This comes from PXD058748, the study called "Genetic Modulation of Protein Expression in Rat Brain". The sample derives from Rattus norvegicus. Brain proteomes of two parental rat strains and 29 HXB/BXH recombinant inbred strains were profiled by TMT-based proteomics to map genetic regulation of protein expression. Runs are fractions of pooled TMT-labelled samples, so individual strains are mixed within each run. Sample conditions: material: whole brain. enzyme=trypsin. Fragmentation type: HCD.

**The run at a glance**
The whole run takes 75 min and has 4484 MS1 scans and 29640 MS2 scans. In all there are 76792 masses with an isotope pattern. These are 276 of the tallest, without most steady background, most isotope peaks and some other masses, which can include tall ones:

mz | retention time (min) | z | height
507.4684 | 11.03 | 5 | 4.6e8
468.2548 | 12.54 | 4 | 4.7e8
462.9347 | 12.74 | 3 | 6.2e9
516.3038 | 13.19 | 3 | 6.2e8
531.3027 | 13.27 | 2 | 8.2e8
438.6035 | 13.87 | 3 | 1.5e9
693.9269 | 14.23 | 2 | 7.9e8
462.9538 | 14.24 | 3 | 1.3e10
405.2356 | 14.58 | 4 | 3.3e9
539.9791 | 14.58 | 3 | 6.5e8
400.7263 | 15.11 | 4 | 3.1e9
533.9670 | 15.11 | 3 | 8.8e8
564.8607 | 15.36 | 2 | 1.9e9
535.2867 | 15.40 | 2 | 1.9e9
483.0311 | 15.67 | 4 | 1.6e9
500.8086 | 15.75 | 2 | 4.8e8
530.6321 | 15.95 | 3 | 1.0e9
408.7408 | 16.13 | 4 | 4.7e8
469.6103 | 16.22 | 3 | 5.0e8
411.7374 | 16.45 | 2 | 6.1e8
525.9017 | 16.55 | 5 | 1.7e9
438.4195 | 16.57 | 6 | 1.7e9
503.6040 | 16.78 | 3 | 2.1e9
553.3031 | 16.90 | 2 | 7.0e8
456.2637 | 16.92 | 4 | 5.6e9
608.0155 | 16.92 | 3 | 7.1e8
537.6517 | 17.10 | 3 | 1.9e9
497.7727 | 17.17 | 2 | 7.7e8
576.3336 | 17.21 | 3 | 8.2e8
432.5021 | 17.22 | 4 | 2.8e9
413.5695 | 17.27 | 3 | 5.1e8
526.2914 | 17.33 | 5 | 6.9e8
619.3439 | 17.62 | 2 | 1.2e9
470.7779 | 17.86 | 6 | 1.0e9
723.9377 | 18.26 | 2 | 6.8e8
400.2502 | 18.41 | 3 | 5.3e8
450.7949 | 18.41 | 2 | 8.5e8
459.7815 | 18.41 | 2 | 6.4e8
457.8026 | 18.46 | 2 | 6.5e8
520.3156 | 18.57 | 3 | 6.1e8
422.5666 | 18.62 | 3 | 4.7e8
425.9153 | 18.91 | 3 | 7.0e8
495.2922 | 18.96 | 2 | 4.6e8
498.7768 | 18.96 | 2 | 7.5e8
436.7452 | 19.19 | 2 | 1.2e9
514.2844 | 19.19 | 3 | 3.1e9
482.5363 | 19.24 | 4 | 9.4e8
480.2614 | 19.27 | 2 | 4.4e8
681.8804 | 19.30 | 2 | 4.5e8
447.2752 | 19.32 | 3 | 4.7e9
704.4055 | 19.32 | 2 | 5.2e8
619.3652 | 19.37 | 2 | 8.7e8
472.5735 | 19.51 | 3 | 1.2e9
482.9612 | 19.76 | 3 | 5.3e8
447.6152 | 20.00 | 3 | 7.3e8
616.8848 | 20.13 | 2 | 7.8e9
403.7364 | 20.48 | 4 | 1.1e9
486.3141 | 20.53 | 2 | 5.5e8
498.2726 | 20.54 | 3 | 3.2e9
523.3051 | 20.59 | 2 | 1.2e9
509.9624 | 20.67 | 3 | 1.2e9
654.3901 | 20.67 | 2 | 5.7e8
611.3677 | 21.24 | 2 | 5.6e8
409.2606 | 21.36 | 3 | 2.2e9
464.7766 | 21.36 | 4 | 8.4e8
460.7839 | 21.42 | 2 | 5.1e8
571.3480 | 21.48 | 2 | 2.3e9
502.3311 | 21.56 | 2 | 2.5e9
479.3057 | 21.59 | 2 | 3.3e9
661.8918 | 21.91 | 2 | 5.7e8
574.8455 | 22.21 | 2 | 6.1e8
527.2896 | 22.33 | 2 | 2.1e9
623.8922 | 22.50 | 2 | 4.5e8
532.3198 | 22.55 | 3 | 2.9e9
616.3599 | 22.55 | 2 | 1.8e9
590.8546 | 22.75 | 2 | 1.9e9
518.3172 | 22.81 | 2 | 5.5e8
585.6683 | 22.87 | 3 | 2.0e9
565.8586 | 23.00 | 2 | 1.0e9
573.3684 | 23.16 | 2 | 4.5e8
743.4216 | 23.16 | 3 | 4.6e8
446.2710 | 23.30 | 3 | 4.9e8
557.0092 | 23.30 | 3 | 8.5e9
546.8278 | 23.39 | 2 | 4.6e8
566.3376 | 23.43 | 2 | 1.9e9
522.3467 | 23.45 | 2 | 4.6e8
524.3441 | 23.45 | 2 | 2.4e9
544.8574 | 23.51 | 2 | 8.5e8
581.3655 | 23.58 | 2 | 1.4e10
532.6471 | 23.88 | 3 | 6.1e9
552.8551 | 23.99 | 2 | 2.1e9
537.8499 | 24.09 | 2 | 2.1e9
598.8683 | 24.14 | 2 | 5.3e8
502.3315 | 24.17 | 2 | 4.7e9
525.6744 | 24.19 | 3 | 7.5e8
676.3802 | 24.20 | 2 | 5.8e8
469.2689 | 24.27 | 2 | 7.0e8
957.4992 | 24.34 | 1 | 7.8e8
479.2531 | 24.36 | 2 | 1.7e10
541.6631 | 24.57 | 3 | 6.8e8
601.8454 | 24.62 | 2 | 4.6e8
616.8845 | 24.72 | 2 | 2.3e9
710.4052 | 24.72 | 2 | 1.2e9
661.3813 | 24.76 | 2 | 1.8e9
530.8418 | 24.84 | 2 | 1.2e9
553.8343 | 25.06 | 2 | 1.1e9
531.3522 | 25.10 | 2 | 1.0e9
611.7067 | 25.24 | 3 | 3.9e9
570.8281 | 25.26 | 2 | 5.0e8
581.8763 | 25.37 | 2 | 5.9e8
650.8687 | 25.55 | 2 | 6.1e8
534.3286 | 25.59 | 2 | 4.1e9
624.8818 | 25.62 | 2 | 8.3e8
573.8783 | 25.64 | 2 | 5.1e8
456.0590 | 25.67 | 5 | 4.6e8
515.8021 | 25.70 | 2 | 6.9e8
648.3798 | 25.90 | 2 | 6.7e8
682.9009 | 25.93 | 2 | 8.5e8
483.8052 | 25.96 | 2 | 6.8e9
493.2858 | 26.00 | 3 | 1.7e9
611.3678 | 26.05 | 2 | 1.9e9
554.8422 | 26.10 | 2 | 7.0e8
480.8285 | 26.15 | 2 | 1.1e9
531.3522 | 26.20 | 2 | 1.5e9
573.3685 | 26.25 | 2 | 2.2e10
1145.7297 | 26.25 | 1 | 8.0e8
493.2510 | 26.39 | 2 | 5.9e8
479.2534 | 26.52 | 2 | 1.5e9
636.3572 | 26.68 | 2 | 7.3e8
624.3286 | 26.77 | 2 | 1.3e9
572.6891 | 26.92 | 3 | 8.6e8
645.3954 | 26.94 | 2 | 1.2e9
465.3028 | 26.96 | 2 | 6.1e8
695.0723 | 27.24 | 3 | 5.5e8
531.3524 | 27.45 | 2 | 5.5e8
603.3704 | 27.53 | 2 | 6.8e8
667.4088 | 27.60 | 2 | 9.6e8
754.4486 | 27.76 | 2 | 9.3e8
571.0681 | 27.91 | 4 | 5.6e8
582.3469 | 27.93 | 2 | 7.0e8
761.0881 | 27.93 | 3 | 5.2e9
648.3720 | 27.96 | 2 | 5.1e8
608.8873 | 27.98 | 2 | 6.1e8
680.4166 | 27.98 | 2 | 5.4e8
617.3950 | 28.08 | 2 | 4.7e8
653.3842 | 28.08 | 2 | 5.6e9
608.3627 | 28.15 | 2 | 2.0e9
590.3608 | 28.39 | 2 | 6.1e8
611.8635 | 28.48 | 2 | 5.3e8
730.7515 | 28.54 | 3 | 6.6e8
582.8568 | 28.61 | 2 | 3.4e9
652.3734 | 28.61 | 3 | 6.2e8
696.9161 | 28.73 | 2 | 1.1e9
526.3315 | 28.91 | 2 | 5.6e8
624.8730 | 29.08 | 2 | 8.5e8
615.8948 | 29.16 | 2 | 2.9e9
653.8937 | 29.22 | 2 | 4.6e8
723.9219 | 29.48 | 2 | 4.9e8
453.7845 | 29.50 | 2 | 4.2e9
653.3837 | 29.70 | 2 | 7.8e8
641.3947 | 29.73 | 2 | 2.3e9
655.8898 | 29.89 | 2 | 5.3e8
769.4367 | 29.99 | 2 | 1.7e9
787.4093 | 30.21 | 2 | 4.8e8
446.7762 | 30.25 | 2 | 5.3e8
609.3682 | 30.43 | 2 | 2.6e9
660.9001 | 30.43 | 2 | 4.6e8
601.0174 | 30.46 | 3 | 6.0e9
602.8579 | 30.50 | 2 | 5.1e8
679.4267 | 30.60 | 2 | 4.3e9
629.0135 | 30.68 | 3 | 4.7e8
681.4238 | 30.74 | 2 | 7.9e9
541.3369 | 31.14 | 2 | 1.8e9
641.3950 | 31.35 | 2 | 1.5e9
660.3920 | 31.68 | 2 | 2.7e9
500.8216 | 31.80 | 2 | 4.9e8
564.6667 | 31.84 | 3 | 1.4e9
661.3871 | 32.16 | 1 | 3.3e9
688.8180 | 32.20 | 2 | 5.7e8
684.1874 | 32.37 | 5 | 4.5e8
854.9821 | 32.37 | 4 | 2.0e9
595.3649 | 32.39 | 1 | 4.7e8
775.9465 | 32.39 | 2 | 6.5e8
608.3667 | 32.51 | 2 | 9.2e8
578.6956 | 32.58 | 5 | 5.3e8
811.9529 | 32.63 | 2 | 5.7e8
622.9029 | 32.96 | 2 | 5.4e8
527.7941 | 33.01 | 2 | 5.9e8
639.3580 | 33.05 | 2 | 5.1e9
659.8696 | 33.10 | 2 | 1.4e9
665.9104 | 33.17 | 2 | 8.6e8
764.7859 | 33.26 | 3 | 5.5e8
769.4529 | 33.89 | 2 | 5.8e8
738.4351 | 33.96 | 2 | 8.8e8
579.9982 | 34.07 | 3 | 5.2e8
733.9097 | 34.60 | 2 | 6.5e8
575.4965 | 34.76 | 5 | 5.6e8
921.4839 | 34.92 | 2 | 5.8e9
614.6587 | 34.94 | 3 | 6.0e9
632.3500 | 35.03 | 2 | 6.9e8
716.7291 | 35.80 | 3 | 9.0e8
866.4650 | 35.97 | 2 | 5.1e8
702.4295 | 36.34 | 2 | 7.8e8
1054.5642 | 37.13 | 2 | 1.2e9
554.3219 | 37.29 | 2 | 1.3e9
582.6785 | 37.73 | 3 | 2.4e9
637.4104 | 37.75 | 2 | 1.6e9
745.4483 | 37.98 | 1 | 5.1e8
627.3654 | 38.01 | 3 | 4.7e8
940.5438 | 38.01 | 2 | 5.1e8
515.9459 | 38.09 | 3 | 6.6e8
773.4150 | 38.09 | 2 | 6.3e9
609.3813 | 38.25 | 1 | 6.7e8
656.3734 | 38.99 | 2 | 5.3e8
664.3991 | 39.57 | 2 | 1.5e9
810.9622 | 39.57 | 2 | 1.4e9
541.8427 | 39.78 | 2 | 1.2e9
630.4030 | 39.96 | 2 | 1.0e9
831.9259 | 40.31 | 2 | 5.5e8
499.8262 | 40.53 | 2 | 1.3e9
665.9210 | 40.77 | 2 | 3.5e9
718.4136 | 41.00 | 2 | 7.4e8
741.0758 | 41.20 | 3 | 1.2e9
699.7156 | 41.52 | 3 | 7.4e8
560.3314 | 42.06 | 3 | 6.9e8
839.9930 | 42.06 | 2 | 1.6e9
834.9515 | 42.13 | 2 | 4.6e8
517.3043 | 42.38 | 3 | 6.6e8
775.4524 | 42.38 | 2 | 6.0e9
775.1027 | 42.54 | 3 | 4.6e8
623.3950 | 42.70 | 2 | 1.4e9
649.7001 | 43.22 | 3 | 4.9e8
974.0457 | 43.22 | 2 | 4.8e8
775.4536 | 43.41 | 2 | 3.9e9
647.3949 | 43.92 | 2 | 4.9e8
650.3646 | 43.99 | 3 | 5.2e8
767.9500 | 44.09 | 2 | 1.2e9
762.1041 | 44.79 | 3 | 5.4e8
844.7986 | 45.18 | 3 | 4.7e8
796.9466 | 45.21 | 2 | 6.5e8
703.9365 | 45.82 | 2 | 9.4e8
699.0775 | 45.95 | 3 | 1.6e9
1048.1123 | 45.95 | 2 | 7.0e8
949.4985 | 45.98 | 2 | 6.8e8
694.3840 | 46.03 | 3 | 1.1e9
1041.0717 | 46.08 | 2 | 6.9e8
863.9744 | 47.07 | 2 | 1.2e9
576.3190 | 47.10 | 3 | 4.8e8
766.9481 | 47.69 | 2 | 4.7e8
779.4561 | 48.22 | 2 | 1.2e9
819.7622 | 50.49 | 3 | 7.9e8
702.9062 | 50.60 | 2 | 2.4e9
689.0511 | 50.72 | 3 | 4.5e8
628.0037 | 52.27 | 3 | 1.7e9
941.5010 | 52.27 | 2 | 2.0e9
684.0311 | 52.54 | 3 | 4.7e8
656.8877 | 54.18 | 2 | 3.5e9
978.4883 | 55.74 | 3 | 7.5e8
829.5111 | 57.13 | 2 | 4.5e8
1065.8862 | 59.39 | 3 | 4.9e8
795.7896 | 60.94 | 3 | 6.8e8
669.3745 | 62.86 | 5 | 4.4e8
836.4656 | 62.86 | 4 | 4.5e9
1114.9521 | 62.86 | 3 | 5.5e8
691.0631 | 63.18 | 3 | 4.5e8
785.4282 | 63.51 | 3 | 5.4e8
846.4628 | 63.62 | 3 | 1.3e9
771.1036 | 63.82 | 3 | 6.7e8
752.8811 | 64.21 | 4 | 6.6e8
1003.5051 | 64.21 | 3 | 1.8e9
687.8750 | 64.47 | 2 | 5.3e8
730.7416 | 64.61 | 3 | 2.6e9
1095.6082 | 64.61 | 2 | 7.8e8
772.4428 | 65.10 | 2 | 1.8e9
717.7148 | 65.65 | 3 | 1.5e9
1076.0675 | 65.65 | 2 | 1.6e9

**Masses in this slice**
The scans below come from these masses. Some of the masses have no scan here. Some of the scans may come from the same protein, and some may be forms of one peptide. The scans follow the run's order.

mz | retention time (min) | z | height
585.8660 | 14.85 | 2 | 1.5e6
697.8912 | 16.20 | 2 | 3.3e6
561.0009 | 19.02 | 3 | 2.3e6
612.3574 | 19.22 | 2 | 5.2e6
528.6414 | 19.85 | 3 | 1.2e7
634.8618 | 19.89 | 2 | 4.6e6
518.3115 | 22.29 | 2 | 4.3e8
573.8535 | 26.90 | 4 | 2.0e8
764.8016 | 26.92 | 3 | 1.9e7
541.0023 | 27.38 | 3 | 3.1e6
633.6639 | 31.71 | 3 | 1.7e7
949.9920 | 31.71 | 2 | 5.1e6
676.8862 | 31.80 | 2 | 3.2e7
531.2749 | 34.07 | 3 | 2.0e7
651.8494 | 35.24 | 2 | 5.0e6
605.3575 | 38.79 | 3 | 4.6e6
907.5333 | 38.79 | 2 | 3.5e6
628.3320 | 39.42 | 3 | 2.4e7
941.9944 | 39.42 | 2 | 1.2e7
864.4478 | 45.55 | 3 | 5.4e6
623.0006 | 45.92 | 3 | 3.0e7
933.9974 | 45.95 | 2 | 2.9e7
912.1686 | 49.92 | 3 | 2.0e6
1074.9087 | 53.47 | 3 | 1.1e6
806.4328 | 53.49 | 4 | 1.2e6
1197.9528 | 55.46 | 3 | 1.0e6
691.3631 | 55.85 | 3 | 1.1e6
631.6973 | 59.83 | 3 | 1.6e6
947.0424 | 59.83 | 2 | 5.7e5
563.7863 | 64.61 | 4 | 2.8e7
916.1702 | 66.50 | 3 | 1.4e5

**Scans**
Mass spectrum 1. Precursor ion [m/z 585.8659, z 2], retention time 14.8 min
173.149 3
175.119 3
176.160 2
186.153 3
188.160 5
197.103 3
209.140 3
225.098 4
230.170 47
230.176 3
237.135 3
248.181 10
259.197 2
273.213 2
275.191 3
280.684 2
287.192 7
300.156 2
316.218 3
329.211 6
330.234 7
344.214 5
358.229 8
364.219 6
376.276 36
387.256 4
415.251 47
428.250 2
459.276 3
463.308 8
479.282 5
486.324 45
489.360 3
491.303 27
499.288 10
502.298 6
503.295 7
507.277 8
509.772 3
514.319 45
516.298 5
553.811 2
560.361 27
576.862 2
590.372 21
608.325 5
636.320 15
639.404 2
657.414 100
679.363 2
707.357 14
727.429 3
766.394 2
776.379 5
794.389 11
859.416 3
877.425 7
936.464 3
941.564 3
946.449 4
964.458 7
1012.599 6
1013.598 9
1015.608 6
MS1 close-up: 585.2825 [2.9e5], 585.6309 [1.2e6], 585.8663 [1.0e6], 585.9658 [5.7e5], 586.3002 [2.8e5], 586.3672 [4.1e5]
Putative peptide: [TMT6plex]-GAGVPPSK[TMT6plex], very strong, 99%
Peaks accounted for:
230.170	cleaved tag
259.197	a1+
287.192	b1+
329.211	y4++
330.234	a2+
358.229	b2+
376.276	y1+
387.256	a3+
415.251	b3+
463.308	y2+
486.324	a4+
514.319	b4+
560.361	y3+
576.862	precursor-H2O++
639.404	y4-H2O+
657.414	y4+

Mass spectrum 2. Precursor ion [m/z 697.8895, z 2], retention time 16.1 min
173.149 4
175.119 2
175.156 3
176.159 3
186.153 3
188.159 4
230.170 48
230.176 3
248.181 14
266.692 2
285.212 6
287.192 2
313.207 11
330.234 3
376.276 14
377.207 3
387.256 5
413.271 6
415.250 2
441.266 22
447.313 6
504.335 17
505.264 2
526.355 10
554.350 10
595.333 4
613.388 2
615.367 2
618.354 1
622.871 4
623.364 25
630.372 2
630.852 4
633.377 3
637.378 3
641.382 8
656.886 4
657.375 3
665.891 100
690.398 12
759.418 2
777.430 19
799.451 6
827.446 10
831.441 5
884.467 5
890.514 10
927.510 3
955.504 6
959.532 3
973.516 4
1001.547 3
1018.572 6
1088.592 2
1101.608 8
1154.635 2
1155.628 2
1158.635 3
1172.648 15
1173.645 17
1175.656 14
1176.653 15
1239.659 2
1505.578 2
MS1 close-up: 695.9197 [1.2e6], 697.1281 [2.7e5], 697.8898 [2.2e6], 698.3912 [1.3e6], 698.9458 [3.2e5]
Putative peptide: [TMT6plex]-M[Oxidation]QLSGEGAK[TMT6plex], very strong, 99%
Peaks accounted for:
230.170	cleaved tag
376.276	y1+
377.207	b1+
441.266	b2-CH4SO+
447.313	y2+
504.335	y3+
505.264	b2+
554.350	b3-CH4SO+
615.367	y4-H2O+
618.354	b3+
633.377	y4+
641.382	b4-CH4SO+
665.891	precursor-CH4SO++
690.398	y5+
759.418	y6-H2O+
777.430	y6+
827.446	b6-CH4SO+
884.467	b7-CH4SO+
890.514	y7+
955.504	b8-CH4SO+
1001.547	y8-NH3+
1018.572	y8+

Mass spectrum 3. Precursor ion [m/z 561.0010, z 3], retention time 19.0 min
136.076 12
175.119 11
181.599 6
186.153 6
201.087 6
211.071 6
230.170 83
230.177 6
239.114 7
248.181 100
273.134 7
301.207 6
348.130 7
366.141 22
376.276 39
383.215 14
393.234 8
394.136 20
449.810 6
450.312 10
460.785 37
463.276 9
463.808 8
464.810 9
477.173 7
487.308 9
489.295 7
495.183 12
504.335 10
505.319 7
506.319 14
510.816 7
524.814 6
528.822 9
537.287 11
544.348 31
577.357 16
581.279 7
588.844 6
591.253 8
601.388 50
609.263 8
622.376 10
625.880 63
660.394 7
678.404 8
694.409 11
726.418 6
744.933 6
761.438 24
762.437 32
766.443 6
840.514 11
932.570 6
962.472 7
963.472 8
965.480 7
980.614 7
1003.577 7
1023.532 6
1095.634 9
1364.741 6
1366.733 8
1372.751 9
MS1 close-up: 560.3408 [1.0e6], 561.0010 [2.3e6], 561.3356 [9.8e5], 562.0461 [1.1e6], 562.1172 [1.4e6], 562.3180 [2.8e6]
Putative peptide: [TMT6plex]-AK[TMT6plex]FDGAQEK[TMT6plex], very strong, 99%
Peaks accounted for:
230.170	cleaved tag
301.207	b1+
376.276	y1+
460.785	b4++
487.308	y2-H2O+
489.295	b5++
505.319	y2+
524.814	b6++
588.844	b7++
761.438	y5+
1023.532	y7+

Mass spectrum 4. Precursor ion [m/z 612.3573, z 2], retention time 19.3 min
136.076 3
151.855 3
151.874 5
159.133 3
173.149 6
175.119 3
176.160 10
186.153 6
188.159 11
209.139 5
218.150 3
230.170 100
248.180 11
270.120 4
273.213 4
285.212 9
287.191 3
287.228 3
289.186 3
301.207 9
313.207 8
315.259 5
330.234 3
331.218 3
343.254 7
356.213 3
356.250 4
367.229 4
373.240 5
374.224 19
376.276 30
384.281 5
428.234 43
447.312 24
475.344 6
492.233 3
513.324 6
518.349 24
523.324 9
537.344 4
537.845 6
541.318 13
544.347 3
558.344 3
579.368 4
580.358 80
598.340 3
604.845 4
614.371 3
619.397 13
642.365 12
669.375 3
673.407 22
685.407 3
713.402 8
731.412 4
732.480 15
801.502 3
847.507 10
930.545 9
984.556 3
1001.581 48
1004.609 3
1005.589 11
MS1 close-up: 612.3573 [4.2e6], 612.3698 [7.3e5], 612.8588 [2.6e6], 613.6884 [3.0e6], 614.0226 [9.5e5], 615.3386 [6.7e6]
Putative peptide: [TMT6plex]-M[Oxidation]DLSGVK[TMT6plex], strong, 90%
Peaks accounted for:
230.170	cleaved tag
376.276	y1+
428.234	b2-CH4SO+
475.344	y2+
492.233	b2+
541.318	b3-CH4SO+
580.358	precursor-CH4SO++
619.397	y4+
732.480	y5+
847.507	y6+

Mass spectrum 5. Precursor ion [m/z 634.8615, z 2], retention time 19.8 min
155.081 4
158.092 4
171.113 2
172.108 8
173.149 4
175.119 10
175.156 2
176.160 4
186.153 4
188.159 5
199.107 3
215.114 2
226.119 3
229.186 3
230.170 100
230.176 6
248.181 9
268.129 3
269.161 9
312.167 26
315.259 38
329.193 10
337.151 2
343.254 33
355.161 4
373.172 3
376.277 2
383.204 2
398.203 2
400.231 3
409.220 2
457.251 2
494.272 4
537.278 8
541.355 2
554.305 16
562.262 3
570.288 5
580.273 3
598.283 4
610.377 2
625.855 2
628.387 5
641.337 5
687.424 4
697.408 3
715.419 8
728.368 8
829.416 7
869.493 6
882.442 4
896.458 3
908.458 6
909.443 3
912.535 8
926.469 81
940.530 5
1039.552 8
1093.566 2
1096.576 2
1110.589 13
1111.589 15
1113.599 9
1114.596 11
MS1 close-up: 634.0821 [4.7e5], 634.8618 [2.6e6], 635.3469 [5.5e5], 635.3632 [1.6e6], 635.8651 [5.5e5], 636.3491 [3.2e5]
Putative peptide: [TMT6plex]-LPTSSPGAPGR, very strong, 99%
Peaks accounted for:
155.081	int. PG
158.092	y1-NH3+
171.113	int. PT-CO
175.119	y1+
199.107	int. PT
215.114	y2-NH3+
226.119	int. PGA
230.170	cleaved tag
312.167	y3-NH3+
315.259	a1+
329.193	y3+
343.254	b1+
373.172	int. PTSS
383.204	y4-NH3+
400.231	y4+
457.251	y5+
537.278	y6-NH3+
541.355	b3+
554.305	y6+
610.377	b4-H2O+
625.855	precursor-H2O++
628.387	b4+
641.337	y7+
687.424	a5+
697.408	b5-H2O+
715.419	b5+
728.368	y8+
829.416	y9+
869.493	b7+
908.458	y10-H2O+
909.443	y10-NH3+
912.535	a8+
926.469	y10+
940.530	b8+

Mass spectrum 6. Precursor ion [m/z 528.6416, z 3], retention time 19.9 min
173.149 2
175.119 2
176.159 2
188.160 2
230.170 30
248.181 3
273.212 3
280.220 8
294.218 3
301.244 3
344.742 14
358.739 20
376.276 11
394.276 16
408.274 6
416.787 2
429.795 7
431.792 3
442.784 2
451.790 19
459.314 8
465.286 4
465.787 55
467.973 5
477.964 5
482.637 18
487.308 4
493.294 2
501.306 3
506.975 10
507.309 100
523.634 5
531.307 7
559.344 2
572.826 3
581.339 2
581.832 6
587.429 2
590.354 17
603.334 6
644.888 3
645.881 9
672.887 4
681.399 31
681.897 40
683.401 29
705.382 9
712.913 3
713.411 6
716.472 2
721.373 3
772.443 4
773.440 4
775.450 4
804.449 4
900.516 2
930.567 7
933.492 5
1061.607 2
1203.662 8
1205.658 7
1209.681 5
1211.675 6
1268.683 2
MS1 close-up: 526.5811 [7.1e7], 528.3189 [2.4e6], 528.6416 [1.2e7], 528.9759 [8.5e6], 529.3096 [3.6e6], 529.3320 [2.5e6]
Putative peptide: [TMT6plex]-K[TMT6plex]EVDMM[Oxidation]K[TMT6plex], weak, 60% or [TMT6plex]-K[TMT6plex]EVDM[Oxidation]MK[TMT6plex], very weak, 35%
Peaks accounted for (best match):
230.170	cleaved tag
294.218	b1++
358.739	b2++
376.276	y1+
408.274	b3++
459.314	y2-CH4SO+
465.787	b4++
507.309	precursor-CH4SO+++
531.307	b5++
587.429	b1+
590.354	y3-CH4SO+
705.382	y4-CH4SO+
716.472	b2+
804.449	y5-CH4SO+
930.567	b4+
933.492	y6-CH4SO+
1061.607	b5+

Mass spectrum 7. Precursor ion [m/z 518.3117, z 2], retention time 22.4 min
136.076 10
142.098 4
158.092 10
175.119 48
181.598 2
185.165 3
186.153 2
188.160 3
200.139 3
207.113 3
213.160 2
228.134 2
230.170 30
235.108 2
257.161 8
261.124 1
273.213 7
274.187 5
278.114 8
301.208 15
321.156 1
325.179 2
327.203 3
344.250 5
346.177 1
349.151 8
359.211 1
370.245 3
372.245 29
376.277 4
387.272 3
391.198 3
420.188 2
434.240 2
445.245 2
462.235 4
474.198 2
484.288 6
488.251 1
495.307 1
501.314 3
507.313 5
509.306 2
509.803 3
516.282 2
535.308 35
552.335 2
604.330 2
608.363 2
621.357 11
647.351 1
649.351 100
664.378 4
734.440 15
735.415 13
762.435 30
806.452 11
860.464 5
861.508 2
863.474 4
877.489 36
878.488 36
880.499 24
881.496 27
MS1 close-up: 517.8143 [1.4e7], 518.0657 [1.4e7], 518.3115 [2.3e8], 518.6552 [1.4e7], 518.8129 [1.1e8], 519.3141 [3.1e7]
Putative peptide: [TMT6plex]-AAYNLVR, very strong, 99%
Peaks accounted for:
136.076	Y immonium
158.092	y1-NH3+
175.119	y1+
185.165	int. LV-CO
200.139	int. NL-CO
207.113	int. AY-CO
213.160	int. LV
228.134	int. NL
230.170	cleaved tag
235.108	int. AY
257.161	y2-NH3+
273.213	a1+
274.187	y2+
278.114	int. YN
301.208	b1+
327.203	int. NLV
344.250	a2+
349.151	int. AYN
370.245	y3-NH3+
372.245	b2+
387.272	y3+
391.198	int. YNL
462.235	int. AYNL
484.288	y4-NH3+
501.314	y4+
507.313	a3+
509.306	precursor-H2O++
509.803	precursor-NH3++
535.308	b3+
621.357	a4+
647.351	y5-NH3+
649.351	b4+
664.378	y5+
734.440	a5+
735.415	y6+
762.435	b5+
861.508	b6+

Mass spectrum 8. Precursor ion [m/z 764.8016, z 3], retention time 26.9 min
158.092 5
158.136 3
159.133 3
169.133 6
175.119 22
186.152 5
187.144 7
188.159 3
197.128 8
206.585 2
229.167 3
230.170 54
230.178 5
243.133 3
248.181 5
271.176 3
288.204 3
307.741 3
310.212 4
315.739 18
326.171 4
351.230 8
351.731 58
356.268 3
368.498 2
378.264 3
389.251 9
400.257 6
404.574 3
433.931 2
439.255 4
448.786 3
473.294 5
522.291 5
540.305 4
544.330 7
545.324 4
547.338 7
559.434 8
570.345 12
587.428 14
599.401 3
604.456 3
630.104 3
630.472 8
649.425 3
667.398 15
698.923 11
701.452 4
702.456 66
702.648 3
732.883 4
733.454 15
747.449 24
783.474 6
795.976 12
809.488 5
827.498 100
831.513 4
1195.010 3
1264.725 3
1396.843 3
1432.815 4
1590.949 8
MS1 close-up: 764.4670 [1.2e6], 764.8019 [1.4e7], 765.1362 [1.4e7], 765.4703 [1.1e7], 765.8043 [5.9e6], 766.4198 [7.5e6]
Putative peptide: [TMT6plex]-K[TMT6plex]DPPPK[TMT6plex]DPVIETIR, very strong, 99%
Peaks accounted for:
158.092	y1-NH3+
169.133	int. PV-CO
175.119	y1+
197.128	int. PV
230.170	cleaved tag
243.133	int. IE
271.176	y2-NH3+
288.204	y2+
310.212	int. PVI
351.731	b2++
389.251	y3+
400.257	b3++
439.255	int. PVIE
448.786	b4++
473.294	int. K[TMT6plex]D
540.305	int. PVIET
559.434	a1+
570.345	int. PK[TMT6plex]D
587.428	b1+
649.425	int. PPPK[TMT6plex]
667.398	int. PPK[TMT6plex]D
698.923	y10++
702.456	b2+
733.454	b7++
747.449	y11++
795.976	y12++
809.488	y7-H2O+
827.498	y7+
831.513	b9++
1396.843	y10+
1590.949	y12+

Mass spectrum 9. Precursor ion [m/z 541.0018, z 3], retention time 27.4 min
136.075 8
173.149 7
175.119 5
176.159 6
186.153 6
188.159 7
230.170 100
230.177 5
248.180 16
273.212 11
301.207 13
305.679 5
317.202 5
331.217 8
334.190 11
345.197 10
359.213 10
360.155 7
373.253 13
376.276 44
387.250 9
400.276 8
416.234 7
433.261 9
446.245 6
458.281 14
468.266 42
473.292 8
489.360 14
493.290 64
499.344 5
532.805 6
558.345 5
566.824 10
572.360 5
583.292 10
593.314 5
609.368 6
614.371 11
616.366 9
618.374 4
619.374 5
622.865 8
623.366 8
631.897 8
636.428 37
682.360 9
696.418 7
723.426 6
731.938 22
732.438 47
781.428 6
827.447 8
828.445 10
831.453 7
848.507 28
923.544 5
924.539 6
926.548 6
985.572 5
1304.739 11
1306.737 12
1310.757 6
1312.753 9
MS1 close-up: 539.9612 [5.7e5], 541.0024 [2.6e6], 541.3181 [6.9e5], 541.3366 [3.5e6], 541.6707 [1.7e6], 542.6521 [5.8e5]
Putative peptide: [TMT6plex]-EGK[TMT6plex]PDFIK[TMT6plex], very strong, 99%
Peaks accounted for:
230.170	cleaved tag
331.217	a1+
359.213	b1+
360.155	int. PDF
376.276	y1+
387.250	b3++
416.234	b2+
489.360	y2+
493.290	b5++
566.824	b6++
623.366	b7++
631.897	y7++
636.428	y3+
848.507	y5+
985.572	b5+

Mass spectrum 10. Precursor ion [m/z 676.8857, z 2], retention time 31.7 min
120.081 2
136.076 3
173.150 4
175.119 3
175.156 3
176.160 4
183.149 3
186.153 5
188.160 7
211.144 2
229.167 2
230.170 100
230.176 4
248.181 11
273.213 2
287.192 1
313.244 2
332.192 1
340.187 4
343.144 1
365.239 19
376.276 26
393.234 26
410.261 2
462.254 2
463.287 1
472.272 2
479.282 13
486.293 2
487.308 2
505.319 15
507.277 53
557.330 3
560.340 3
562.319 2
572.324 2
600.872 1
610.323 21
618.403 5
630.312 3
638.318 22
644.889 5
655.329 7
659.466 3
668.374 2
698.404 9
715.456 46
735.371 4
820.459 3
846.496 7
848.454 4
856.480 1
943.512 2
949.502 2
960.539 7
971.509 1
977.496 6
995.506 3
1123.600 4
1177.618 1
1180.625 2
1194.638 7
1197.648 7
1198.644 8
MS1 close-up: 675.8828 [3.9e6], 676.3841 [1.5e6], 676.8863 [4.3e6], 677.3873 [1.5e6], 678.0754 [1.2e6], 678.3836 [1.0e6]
Putative peptide: [TMT6plex]-YNMPLEK[TMT6plex], very strong, 99%
Peaks accounted for:
136.076	Y immonium
183.149	int. PL-CO
211.144	int. PL
230.170	cleaved tag
340.187	int. PLE
343.144	int. NMP
365.239	a1+
376.276	y1+
393.234	b1+
479.282	a2+
487.308	y2-H2O+
505.319	y2+
507.277	b2+
610.323	a3+
618.403	y3+
638.318	b3+
668.374	precursor-NH3++
715.456	y4+
735.371	b4+
820.459	a5+
846.496	y5+
848.454	b5+
943.512	y6-NH3+
949.502	a6+
960.539	y6+
977.496	b6+

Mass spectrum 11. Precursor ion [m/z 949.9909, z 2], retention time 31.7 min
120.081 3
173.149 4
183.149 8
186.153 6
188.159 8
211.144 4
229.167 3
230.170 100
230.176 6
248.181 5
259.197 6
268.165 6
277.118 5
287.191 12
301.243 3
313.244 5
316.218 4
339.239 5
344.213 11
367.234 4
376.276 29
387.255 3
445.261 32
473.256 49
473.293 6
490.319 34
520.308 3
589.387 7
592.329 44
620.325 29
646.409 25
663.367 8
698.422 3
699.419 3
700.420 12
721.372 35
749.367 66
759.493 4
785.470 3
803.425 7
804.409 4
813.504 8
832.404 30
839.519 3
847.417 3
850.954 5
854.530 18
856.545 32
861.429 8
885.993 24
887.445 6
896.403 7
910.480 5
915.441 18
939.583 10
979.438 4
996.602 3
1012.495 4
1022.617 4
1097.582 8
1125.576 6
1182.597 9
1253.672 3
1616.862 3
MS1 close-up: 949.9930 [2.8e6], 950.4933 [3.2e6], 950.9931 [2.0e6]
Putative peptide: [TMT6plex]-GGEFEM[Oxidation]M[Oxidation]PLGVNK[TMT6plex], very strong, 99%
Peaks accounted for:
120.081	F immonium
183.149	int. PL-CO
211.144	int. PL
230.170	cleaved tag
259.197	a1+
268.165	int. PLG
277.118	int. EF
287.191	b1+
316.218	a2+
344.213	b2+
367.234	int. PLGV
376.276	y1+
445.261	a3+
473.256	b3+
473.293	y2-NH3+
490.319	y2+
589.387	y3+
592.329	a4+
620.325	b4+
646.409	y4+
721.372	a5+
749.367	b5+
759.493	y5+
832.404	b6-CH4SO+
839.519	y6-NH3+
856.545	y6+
896.403	b6+
939.583	y7-CH4SO+
979.438	b7-CH4SO+

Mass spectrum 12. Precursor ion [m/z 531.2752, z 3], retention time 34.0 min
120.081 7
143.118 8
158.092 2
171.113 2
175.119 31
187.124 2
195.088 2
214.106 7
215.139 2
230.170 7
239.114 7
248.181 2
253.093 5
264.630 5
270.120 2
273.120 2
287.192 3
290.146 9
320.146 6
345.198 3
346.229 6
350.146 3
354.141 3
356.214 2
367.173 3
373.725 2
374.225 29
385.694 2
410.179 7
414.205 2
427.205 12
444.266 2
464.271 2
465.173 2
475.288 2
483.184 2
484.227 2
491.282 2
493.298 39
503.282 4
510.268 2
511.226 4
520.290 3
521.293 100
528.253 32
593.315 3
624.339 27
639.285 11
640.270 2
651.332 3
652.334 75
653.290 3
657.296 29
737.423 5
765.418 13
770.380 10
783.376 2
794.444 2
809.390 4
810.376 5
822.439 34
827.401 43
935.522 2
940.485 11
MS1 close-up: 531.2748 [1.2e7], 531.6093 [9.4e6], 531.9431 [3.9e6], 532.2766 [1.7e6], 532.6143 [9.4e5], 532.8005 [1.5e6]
Putative peptide: [TMT6plex]-GSFMLGLETHDR, very strong, 99%
Peaks accounted for:
120.081	F immonium
143.118	int. LG-CO
158.092	y1-NH3+
171.113	int. LG
175.119	y1+
214.106	y3++
230.170	cleaved tag
239.114	int. TH
253.093	int. HD
264.630	y4++
273.120	y2-NH3+
287.192	b1+
290.146	y2+
320.146	y5-H2O++
346.229	a2+
354.141	int. THD
356.214	b2-H2O+
374.225	b2+
385.694	y6++
410.179	y3-NH3+
414.205	y7++
427.205	y3+
483.184	int. ETHD
493.298	a3+
503.282	b3-H2O+
511.226	y4-NH3+
521.293	b3+
528.253	y4+
624.339	a4+
639.285	y5-H2O+
640.270	y5-NH3+
652.334	b4+
657.296	y5+
737.423	a5+
765.418	b5+
770.380	y6+
794.444	a6+
809.390	y7-H2O+
810.376	y7-NH3+
822.439	b6+
827.401	y7+
935.522	b7+
940.485	y8+

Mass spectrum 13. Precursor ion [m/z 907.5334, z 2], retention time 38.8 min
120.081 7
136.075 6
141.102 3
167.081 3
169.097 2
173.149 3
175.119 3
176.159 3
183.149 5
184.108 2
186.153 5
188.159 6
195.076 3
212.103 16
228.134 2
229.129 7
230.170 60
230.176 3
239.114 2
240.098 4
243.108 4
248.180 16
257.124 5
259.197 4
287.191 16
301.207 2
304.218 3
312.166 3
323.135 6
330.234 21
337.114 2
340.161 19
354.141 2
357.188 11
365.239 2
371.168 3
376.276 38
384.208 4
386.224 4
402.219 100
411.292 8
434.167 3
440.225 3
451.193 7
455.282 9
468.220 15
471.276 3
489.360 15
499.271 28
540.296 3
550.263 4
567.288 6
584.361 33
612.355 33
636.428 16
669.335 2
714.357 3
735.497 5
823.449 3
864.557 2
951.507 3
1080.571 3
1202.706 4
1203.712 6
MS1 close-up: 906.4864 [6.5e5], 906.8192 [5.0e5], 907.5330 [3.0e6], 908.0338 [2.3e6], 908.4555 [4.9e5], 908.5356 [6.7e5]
Putative peptide: [TMT6plex]-GDPIPNQQVFIK[TMT6plex], very strong, 99%
Peaks accounted for:
120.081	F immonium
184.108	int. PN-CO
212.103	int. PN
228.134	int. QV
229.129	int. QQ-CO
230.170	cleaved tag
243.108	int. NQ
257.124	int. QQ
259.197	a1+
287.191	b1+
340.161	int. PNQ
371.168	int. NQQ
376.276	y1+
384.208	b2-H2O+
402.219	b2+
468.220	int. PNQQ
471.276	a3+
489.360	y2+
499.271	b3+
567.288	int. PNQQV
584.361	a4+
612.355	b4+
636.428	y3+
714.357	int. PNQQVF
735.497	y4+
823.449	b6+
951.507	b7+
1202.706	y8+
1203.712	y8+ iso1

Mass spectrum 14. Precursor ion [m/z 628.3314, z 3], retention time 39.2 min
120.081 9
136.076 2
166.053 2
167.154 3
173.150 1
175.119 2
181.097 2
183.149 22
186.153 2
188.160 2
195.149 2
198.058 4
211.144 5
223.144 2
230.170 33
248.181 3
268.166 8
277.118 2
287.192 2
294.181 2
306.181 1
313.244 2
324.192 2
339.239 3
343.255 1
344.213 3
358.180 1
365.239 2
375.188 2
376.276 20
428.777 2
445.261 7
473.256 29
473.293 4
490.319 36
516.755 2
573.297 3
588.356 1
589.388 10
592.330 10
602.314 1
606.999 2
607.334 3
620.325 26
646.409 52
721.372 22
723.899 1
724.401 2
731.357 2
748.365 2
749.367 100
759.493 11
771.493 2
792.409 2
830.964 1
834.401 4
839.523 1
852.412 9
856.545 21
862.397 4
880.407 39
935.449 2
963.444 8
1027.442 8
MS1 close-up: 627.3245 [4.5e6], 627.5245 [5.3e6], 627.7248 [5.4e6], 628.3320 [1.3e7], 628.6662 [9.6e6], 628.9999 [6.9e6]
Against scan 11, this peptide measures about 15.99 Da lighter. The peaks in common include scan 11's b4+, b5+, y1+, y2+, y3+, y4+, y5+ and y6+. Moved by the same mass: that scan's b6+ to 880.407.
Putative peptide: [TMT6plex]-GGEFEMM[Oxidation]PLGVNK[TMT6plex], very strong, 99%
Peaks accounted for:
120.081	F immonium
183.149	int. PL-CO
211.144	int. PL
230.170	cleaved tag
268.166	int. PLG
277.118	int. EF
287.192	b1+
344.213	b2+
358.180	int. M[Oxidation]PL
376.276	y1+
428.777	y6++
445.261	a3+
473.256	b3+
473.293	y2-NH3+
490.319	y2+
589.388	y3+
592.330	a4+
602.314	b4-H2O+
606.999	precursor-CH4SO+++
607.334	precursor-CH4SO+++ iso1
620.325	b4+
646.409	y4+
721.372	a5+
731.357	b5-H2O+
749.367	b5+
759.493	y5+
839.523	y6-NH3+
852.412	a6+
856.545	y6+
862.397	b6-H2O+
880.407	b6+
963.444	b7-CH4SO+
1027.442	b7+

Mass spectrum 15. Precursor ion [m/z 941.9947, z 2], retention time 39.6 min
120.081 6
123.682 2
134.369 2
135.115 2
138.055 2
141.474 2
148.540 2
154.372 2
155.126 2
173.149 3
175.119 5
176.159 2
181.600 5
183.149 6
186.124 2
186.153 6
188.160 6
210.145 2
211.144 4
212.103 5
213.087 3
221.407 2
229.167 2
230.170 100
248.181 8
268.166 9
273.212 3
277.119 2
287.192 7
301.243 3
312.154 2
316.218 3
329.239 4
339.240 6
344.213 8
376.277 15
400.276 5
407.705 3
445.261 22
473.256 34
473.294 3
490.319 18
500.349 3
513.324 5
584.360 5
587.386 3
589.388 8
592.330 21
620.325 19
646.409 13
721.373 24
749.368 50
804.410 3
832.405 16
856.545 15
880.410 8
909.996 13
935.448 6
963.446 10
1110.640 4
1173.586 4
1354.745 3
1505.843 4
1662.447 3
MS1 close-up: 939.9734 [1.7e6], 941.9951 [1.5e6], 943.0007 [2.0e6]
The same neutral mass as scan 14, in a different charge state and at about the same time. Shared peaks include scan 14's b4+, b5+, b6+, y1+, y2+, y3+, y4+ and y6+.
Putative peptide: [TMT6plex]-GGEFEMM[Oxidation]PLGVNK[TMT6plex], very strong, 98%
Peaks accounted for:
120.081	F immonium
183.149	int. PL-CO
211.144	int. PL
230.170	cleaved tag
268.166	int. PLG
277.119	int. EF
287.192	b1+
316.218	a2+
344.213	b2+
376.277	y1+
445.261	a3+
473.256	b3+
473.294	y2-NH3+
490.319	y2+
589.388	y3+
592.330	a4+
620.325	b4+
646.409	y4+
721.373	a5+
749.368	b5+
856.545	y6+
880.410	b6+
909.996	precursor-CH4SO++
963.446	b7-CH4SO+
1173.586	b9-CH4SO+

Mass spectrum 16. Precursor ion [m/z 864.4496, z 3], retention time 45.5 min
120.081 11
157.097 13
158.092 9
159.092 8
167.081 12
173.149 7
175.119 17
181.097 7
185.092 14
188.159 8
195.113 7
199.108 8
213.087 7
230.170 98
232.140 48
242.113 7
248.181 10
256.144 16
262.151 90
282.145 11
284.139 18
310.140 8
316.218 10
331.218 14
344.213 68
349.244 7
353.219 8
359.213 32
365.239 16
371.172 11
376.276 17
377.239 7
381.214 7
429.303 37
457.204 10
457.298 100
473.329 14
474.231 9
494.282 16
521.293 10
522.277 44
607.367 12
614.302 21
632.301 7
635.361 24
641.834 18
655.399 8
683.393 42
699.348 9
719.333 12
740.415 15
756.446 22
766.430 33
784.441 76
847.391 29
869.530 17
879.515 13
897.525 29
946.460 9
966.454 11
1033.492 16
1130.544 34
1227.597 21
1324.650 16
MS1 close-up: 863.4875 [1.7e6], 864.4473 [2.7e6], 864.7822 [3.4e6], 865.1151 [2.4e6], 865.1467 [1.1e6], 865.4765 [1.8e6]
Putative peptide: [TMT6plex]-NLPETIPWSPPPSVGASGTPDSR, very strong, 99%
Peaks accounted for:
157.097	int. VG
158.092	y1-NH3+
159.092	W immonium
167.081	int. SP-H2O
175.119	y1+
181.097	int. TP-H2O
185.092	int. SP
195.113	int. PP
199.108	int. TP
213.087	int. PD
230.170	cleaved tag
256.144	int. PW-CO
262.151	y2+
282.145	int. SPP
284.139	int. PW
316.218	a1+
344.213	b1+
371.172	int. PWS
381.214	int. PPSV
429.303	a2+
457.204	y4-NH3+
457.298	b2+
474.231	y4+
614.302	y13++
632.301	y6+
655.399	a4+
683.393	b4+
719.333	y7+
756.446	a5+
766.430	b5-H2O+
784.441	b5+
847.391	y9+
869.530	a6+
879.515	b6-H2O+
897.525	b6+
946.460	y10+
1033.492	y11+
1130.544	y12+
1227.597	y13+
1324.650	y14+

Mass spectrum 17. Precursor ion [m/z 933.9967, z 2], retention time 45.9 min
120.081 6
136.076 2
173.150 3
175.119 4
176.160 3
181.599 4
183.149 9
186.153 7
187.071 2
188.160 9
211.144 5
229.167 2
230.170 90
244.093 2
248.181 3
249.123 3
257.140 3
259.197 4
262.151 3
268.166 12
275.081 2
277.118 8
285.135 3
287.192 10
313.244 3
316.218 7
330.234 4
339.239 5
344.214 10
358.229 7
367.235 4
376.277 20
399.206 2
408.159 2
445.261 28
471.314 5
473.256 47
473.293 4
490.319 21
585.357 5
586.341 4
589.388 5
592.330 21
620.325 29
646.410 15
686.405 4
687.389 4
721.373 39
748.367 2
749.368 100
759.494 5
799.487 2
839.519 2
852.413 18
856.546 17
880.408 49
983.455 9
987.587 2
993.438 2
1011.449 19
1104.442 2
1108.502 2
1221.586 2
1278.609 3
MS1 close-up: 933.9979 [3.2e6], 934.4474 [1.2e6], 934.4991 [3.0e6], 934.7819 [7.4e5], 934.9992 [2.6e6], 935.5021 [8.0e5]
Compared with scan 14, the neutral mass is about 15.99 Da lighter. The peaks in common include that scan's b5+, b6+, y1+, y2+, y3+, y4+, y5+ and y6+. Shifted by that mass: scan 14's b7+ to 1011.449.
Putative peptide: [TMT6plex]-GGEFEMMPLGVNK[TMT6plex], very strong, 99%
Peaks accounted for:
120.081	F immonium
183.149	int. PL-CO
187.071	int. GE
211.144	int. PL
230.170	cleaved tag
249.123	int. EF-CO
259.197	a1+
268.166	int. PLG
277.118	int. EF
287.192	b1+
316.218	a2+
344.214	b2+
367.235	int. PLGV
376.277	y1+
399.206	int. MPLG
408.159	int. FEM
445.261	a3+
473.256	b3+
473.293	y2-NH3+
490.319	y2+
589.388	y3+
592.330	a4+
620.325	b4+
646.410	y4+
721.373	a5+
749.368	b5+
759.494	y5+
839.519	y6-NH3+
852.413	a6+
856.546	y6+
880.408	b6+
983.455	a7+
987.587	y7+
993.438	b7-H2O+
1011.449	b7+
1108.502	b8+
1221.586	b9+
1278.609	b10+

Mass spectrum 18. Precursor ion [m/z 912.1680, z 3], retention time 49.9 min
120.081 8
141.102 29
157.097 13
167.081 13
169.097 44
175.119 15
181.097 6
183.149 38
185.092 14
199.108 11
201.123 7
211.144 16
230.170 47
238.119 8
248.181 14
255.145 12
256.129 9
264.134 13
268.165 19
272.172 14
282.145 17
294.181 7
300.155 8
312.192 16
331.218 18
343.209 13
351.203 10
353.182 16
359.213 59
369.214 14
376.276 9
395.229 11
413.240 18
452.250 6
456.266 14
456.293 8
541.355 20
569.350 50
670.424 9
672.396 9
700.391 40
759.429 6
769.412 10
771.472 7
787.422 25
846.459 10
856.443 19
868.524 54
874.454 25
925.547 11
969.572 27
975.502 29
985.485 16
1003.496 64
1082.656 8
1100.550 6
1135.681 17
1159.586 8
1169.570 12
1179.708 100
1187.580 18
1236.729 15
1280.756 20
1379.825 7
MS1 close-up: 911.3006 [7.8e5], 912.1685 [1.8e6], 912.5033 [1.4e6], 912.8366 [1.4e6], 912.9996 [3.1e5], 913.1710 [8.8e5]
Putative peptide: [TMT6plex]-EPIMSSEPSPAVTPITPTTLIAPR, very strong, 99%
Peaks accounted for:
141.102	int. PA-CO
157.097	int. PS-CO
167.081	int. PS-H2O
169.097	int. PA
175.119	y1+
181.097	int. TP-H2O
183.149	int. PI-CO
185.092	int. PS
199.108	int. TP
201.123	int. VT
211.144	int. PI
230.170	cleaved tag
238.119	int. SPA-H2O
255.145	y2-NH3+
256.129	int. SPA
264.134	int. PSP-H2O
268.165	int. PAV
272.172	y2+
282.145	int. PSP
294.181	int. TPI-H2O
300.155	int. TPT
312.192	int. TPI
331.218	a1+
343.209	y3+
353.182	int. PSPA
359.213	b1+
369.214	int. PAVT
413.240	int. TPIT
452.250	int. PSPAV
456.266	b2+
456.293	y4+
541.355	a3+
569.350	b3+
670.424	y6+
672.396	a4+
700.391	b4+
759.429	a5+
769.412	b5-H2O+
771.472	y7+
787.422	b5+
846.459	a6+
856.443	b6-H2O+
868.524	y8+
874.454	b6+
969.572	y9+
975.502	a7+
985.485	b7-H2O+
1003.496	b7+
1082.656	y10+
1100.550	b8+
1159.586	a9+
1169.570	b9-H2O+
1179.708	y11+
1187.580	b9+
1280.756	y12+
1379.825	y13+

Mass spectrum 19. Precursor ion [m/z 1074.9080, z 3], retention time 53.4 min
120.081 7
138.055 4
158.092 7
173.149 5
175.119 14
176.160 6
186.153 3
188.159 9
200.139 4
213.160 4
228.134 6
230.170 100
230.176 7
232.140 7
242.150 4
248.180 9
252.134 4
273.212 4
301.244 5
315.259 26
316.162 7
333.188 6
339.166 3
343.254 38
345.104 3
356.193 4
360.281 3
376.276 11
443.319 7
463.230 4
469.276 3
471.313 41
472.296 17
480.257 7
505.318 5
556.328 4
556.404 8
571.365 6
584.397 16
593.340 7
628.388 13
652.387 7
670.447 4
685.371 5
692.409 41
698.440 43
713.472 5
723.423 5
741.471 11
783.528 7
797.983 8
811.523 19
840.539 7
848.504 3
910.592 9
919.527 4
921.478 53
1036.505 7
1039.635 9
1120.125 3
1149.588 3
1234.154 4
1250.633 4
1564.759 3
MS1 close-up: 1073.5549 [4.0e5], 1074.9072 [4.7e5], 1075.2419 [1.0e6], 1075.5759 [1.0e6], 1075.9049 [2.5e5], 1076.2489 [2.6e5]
Putative peptide: [TMT6plex]-LQLNIVEM[Oxidation]K[TMT6plex]DENATLDGGDVLFTGR, very strong, 99%
Peaks accounted for:
120.081	F immonium
158.092	y1-NH3+
175.119	y1+
200.139	int. LN-CO
213.160	int. IV
228.134	int. LN
230.170	cleaved tag
232.140	y2+
242.150	int. QL
315.259	a1+
316.162	y3-NH3+
333.188	y3+
343.254	b1+
345.104	int. DGGD
356.193	int. QLN
443.319	a2+
463.230	y4-NH3+
469.276	int. QLNI
471.313	b2+
480.257	y4+
556.404	a3+
584.397	b3+
593.340	y5+
670.447	a4+
692.409	y6+
698.440	b4+
783.528	a5+
811.523	b5+
910.592	b6+
921.478	y9+
1036.505	y10+
1039.635	b7+
1149.588	y11+
1250.633	y12+
1564.759	y15+

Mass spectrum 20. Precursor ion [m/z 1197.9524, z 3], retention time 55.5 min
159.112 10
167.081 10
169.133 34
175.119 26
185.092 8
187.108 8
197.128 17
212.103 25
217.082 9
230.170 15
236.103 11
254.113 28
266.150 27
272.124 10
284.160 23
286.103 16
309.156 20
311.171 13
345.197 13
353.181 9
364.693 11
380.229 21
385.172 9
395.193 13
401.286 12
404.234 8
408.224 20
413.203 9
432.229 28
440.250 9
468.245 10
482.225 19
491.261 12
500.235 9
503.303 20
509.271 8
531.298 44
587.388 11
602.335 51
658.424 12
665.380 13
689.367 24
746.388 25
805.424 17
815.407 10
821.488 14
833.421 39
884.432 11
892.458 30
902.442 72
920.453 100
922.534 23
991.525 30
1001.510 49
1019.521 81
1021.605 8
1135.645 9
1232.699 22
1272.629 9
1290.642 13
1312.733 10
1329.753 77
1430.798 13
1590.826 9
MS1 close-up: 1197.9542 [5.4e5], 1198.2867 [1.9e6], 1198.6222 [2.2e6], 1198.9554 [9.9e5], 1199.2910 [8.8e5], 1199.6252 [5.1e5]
Putative peptide: [TMT6plex]-DSVASGSSVPSSPVSESVLC[Carbamidomethyl]TPPNVTYASVILR, very strong, 99%
Peaks accounted for:
159.112	int. SV-CO
167.081	int. PS-H2O
169.133	int. VP-CO
175.119	y1+
185.092	int. PS
187.108	int. SV
197.128	int. VP
212.103	int. PN
217.082	int. SE
230.170	cleaved tag
254.113	int. PSS-H2O
266.150	int. SVP-H2O
272.124	int. PSS
284.160	int. SVP
309.156	int. PPN
311.171	int. PNV
345.197	b1+
401.286	y3+
404.234	a2+
408.224	int. PPNV
413.203	int. PVSE
432.229	b2+
468.245	int. PSSPV
500.235	int. PVSES
503.303	a3+
509.271	int. PPNVT
531.298	b3+
587.388	y5+
602.335	b4+
658.424	y6+
665.380	y12++
689.367	b5+
746.388	b6+
805.424	a7+
815.407	b7-H2O+
821.488	y7+
833.421	b7+
892.458	a8+
902.442	b8-H2O+
920.453	b8+
922.534	y8+
991.525	a9+
1001.510	b9-H2O+
1019.521	b9+
1021.605	y9+
1135.645	y10+
1232.699	y11+
1272.629	b12-H2O+
1290.642	b12+
1312.733	y12-NH3+
1329.753	y12+
1430.798	y13+
1590.826	y14+

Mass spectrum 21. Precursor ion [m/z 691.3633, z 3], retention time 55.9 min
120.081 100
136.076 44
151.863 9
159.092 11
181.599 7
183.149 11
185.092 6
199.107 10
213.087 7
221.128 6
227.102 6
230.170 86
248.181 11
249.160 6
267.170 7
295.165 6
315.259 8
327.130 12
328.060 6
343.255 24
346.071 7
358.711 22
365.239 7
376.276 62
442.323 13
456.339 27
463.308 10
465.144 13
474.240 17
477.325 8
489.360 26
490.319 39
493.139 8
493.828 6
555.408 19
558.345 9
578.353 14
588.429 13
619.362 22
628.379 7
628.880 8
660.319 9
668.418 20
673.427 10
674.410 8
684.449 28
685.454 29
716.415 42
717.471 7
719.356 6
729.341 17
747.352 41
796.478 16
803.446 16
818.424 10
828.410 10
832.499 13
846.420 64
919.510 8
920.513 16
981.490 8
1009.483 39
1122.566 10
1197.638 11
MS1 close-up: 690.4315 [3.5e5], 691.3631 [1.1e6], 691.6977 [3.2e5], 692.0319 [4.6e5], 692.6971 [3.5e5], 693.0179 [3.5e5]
Putative peptide: [TMT6plex]-EDWSVYLFSPENK[TMT6plex], very strong, 99%
Peaks accounted for:
120.081	F immonium
136.076	Y immonium
159.092	W immonium
185.092	int. SP
199.107	int. PE-CO
227.102	int. PE
230.170	cleaved tag
358.711	y4++
376.276	y1+
474.240	b2+
490.319	y2+
619.362	y3+
660.319	b3+
716.415	y4+
719.356	a4+
729.341	b4-H2O+
747.352	b4+
803.446	y5+
818.424	a5+
828.410	b5-H2O+
846.420	b5+
981.490	a6+
1009.483	b6+
1122.566	b7+

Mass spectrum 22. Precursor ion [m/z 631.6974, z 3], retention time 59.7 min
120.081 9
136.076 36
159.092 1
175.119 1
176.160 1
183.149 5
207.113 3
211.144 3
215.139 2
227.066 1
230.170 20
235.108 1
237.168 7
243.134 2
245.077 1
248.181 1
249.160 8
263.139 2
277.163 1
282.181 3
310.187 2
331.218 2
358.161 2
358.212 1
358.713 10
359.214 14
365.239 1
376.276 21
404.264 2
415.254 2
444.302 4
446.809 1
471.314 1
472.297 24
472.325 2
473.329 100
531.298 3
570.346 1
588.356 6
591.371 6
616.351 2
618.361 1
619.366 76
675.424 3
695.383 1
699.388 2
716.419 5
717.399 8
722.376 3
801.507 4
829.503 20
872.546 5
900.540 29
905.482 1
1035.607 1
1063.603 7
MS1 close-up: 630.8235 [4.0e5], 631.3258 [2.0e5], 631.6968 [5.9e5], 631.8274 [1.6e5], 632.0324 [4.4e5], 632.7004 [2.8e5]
Putative peptide: [TMT6plex]-ELFPLAYIEDPK[TMT6plex], very strong, 99%
Peaks accounted for:
120.081	F immonium
136.076	Y immonium
183.149	int. PL-CO
207.113	int. AY-CO
211.144	int. PL
215.139	int. IE-CO
227.066	int. ED-H2O
230.170	cleaved tag
235.108	int. AY
237.168	y2++
243.134	int. IE
245.077	int. ED
282.181	int. PLA
331.218	a1+
358.161	int. IED
358.212	int. LFP
359.214	b1+
376.276	y1+
444.302	a2+
472.297	b2+
473.329	y2+
570.346	y3-H2O+
588.356	y3+
591.371	a3+
619.366	b3+
699.388	y4-H2O+
716.419	b4+
717.399	y4+
801.507	a5+
829.503	b5+
872.546	a6+
900.540	b6+
1035.607	a7+
1063.603	b7+

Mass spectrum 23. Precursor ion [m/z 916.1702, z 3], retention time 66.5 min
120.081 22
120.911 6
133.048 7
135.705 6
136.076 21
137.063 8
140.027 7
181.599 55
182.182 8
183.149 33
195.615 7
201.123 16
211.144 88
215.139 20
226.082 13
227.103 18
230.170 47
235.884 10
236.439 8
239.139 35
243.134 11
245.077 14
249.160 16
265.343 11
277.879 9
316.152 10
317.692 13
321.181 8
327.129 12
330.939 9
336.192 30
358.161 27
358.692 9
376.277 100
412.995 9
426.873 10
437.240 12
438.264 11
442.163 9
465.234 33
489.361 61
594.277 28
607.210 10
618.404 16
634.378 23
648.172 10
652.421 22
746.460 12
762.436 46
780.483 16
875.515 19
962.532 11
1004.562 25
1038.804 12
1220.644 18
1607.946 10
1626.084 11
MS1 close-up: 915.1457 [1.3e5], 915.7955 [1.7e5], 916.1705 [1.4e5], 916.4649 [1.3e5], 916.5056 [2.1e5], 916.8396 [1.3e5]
Putative peptide: [TMT6plex]-YLQQLESEIDELYIQYIK[TMT6plex], very strong, 99%
Peaks accounted for:
136.076	Y immonium
230.170	cleaved tag
358.161	int. EID
376.277	y1+
489.361	y2+
634.378	b3+
652.421	y3+
762.436	b4+
780.483	y4+
875.515	b5+
1004.562	b6+
1220.644	b8+

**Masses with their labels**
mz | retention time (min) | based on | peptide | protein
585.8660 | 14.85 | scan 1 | [TMT6plex]-GAGVPPSK[TMT6plex] | Cul1
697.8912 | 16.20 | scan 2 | [TMT6plex]-M[Oxidation]QLSGEGAK[TMT6plex] | Slc25a11
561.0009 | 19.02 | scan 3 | [TMT6plex]-AK[TMT6plex]FDGAQEK[TMT6plex] | Unc13a
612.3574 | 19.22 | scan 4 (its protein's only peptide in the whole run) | [TMT6plex]-M[Oxidation]DLSGVK[TMT6plex] | Rnps1 (rests on one peptide)
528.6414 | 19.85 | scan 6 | [TMT6plex]-K[TMT6plex]EVDMM[Oxidation]K[TMT6plex] (site uncertain) | Ddah1
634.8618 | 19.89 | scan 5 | [TMT6plex]-LPTSSPGAPGR | Cacna1i
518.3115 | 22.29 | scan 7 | [TMT6plex]-AAYNLVR | Cotl1
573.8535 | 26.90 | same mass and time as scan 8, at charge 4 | [TMT6plex]-K[TMT6plex]DPPPK[TMT6plex]DPVIETIR | Mug1 (or a close relative)
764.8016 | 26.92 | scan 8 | [TMT6plex]-K[TMT6plex]DPPPK[TMT6plex]DPVIETIR | Mug1 (or a close relative)
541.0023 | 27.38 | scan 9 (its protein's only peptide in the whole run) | [TMT6plex]-EGK[TMT6plex]PDFIK[TMT6plex] | Hirip3 (rests on one peptide)
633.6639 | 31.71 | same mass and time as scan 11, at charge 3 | [TMT6plex]-GGEFEM[Oxidation]M[Oxidation]PLGVNK[TMT6plex] | Mug1
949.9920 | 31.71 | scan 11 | [TMT6plex]-GGEFEM[Oxidation]M[Oxidation]PLGVNK[TMT6plex] | Mug1
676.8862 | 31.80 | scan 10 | [TMT6plex]-YNMPLEK[TMT6plex] | Mug1
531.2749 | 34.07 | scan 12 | [TMT6plex]-GSFMLGLETHDR | Cops5
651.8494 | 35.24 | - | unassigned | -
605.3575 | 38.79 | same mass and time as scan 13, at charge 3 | [TMT6plex]-GDPIPNQQVFIK[TMT6plex] | a variant or close relative of Mug1
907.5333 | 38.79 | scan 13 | [TMT6plex]-GDPIPNQQVFIK[TMT6plex] | a variant or close relative of Mug1
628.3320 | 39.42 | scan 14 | [TMT6plex]-GGEFEMM[Oxidation]PLGVNK[TMT6plex] | Mug1
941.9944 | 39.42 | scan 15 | [TMT6plex]-GGEFEMM[Oxidation]PLGVNK[TMT6plex] | Mug1
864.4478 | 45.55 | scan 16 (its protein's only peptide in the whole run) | [TMT6plex]-NLPETIPWSPPPSVGASGTPDSR | Pkn1 (rests on one peptide)
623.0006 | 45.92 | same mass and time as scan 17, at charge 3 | [TMT6plex]-GGEFEMMPLGVNK[TMT6plex] | Mug1
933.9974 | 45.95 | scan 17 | [TMT6plex]-GGEFEMMPLGVNK[TMT6plex] | Mug1
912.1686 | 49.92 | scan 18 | [TMT6plex]-EPIMSSEPSPAVTPITPTTLIAPR | Snx2
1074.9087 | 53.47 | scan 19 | [TMT6plex]-LQLNIVEM[Oxidation]K[TMT6plex]DENATLDGGDVLFTGR | Ddah1
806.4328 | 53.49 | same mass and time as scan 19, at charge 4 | [TMT6plex]-LQLNIVEM[Oxidation]K[TMT6plex]DENATLDGGDVLFTGR | Ddah1
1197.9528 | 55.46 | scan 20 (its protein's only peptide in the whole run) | [TMT6plex]-DSVASGSSVPSSPVSESVLC[Carbamidomethyl]TPPNVTYASVILR | Grm1 (rests on one peptide)
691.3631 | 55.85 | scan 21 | [TMT6plex]-EDWSVYLFSPENK[TMT6plex] | Cacna1i
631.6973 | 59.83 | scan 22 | [TMT6plex]-ELFPLAYIEDPK[TMT6plex] | Mug1 (or a close relative)
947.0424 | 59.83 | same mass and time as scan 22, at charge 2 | [TMT6plex]-ELFPLAYIEDPK[TMT6plex] | Mug1 (or a close relative)
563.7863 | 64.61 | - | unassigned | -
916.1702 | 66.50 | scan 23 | [TMT6plex]-YLQQLESEIDELYIQYIK[TMT6plex] | Atl1

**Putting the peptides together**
- Scans 5 and 21: 2 peptides of Voltage-dependent T-type calcium channel subunit alpha (Cacna1i, A0A8I5ZQK3). These scans cover residues 1105-1117 and 1741-1751 of its 2226 residues.
- Scans 6 and 19: 2 peptides of N(G),N(G)-dimethylarginine dimethylaminohydrolase 1 (Ddah1, O08557). These scans cover residues 100-106 and 112-136 of its 285 residues.
- Scans 8, 10, 11, 13, 14, 15, 17 and 22: 5 peptides of Murinoglobulin-1 (Mug1, Q03626) or of its close relatives.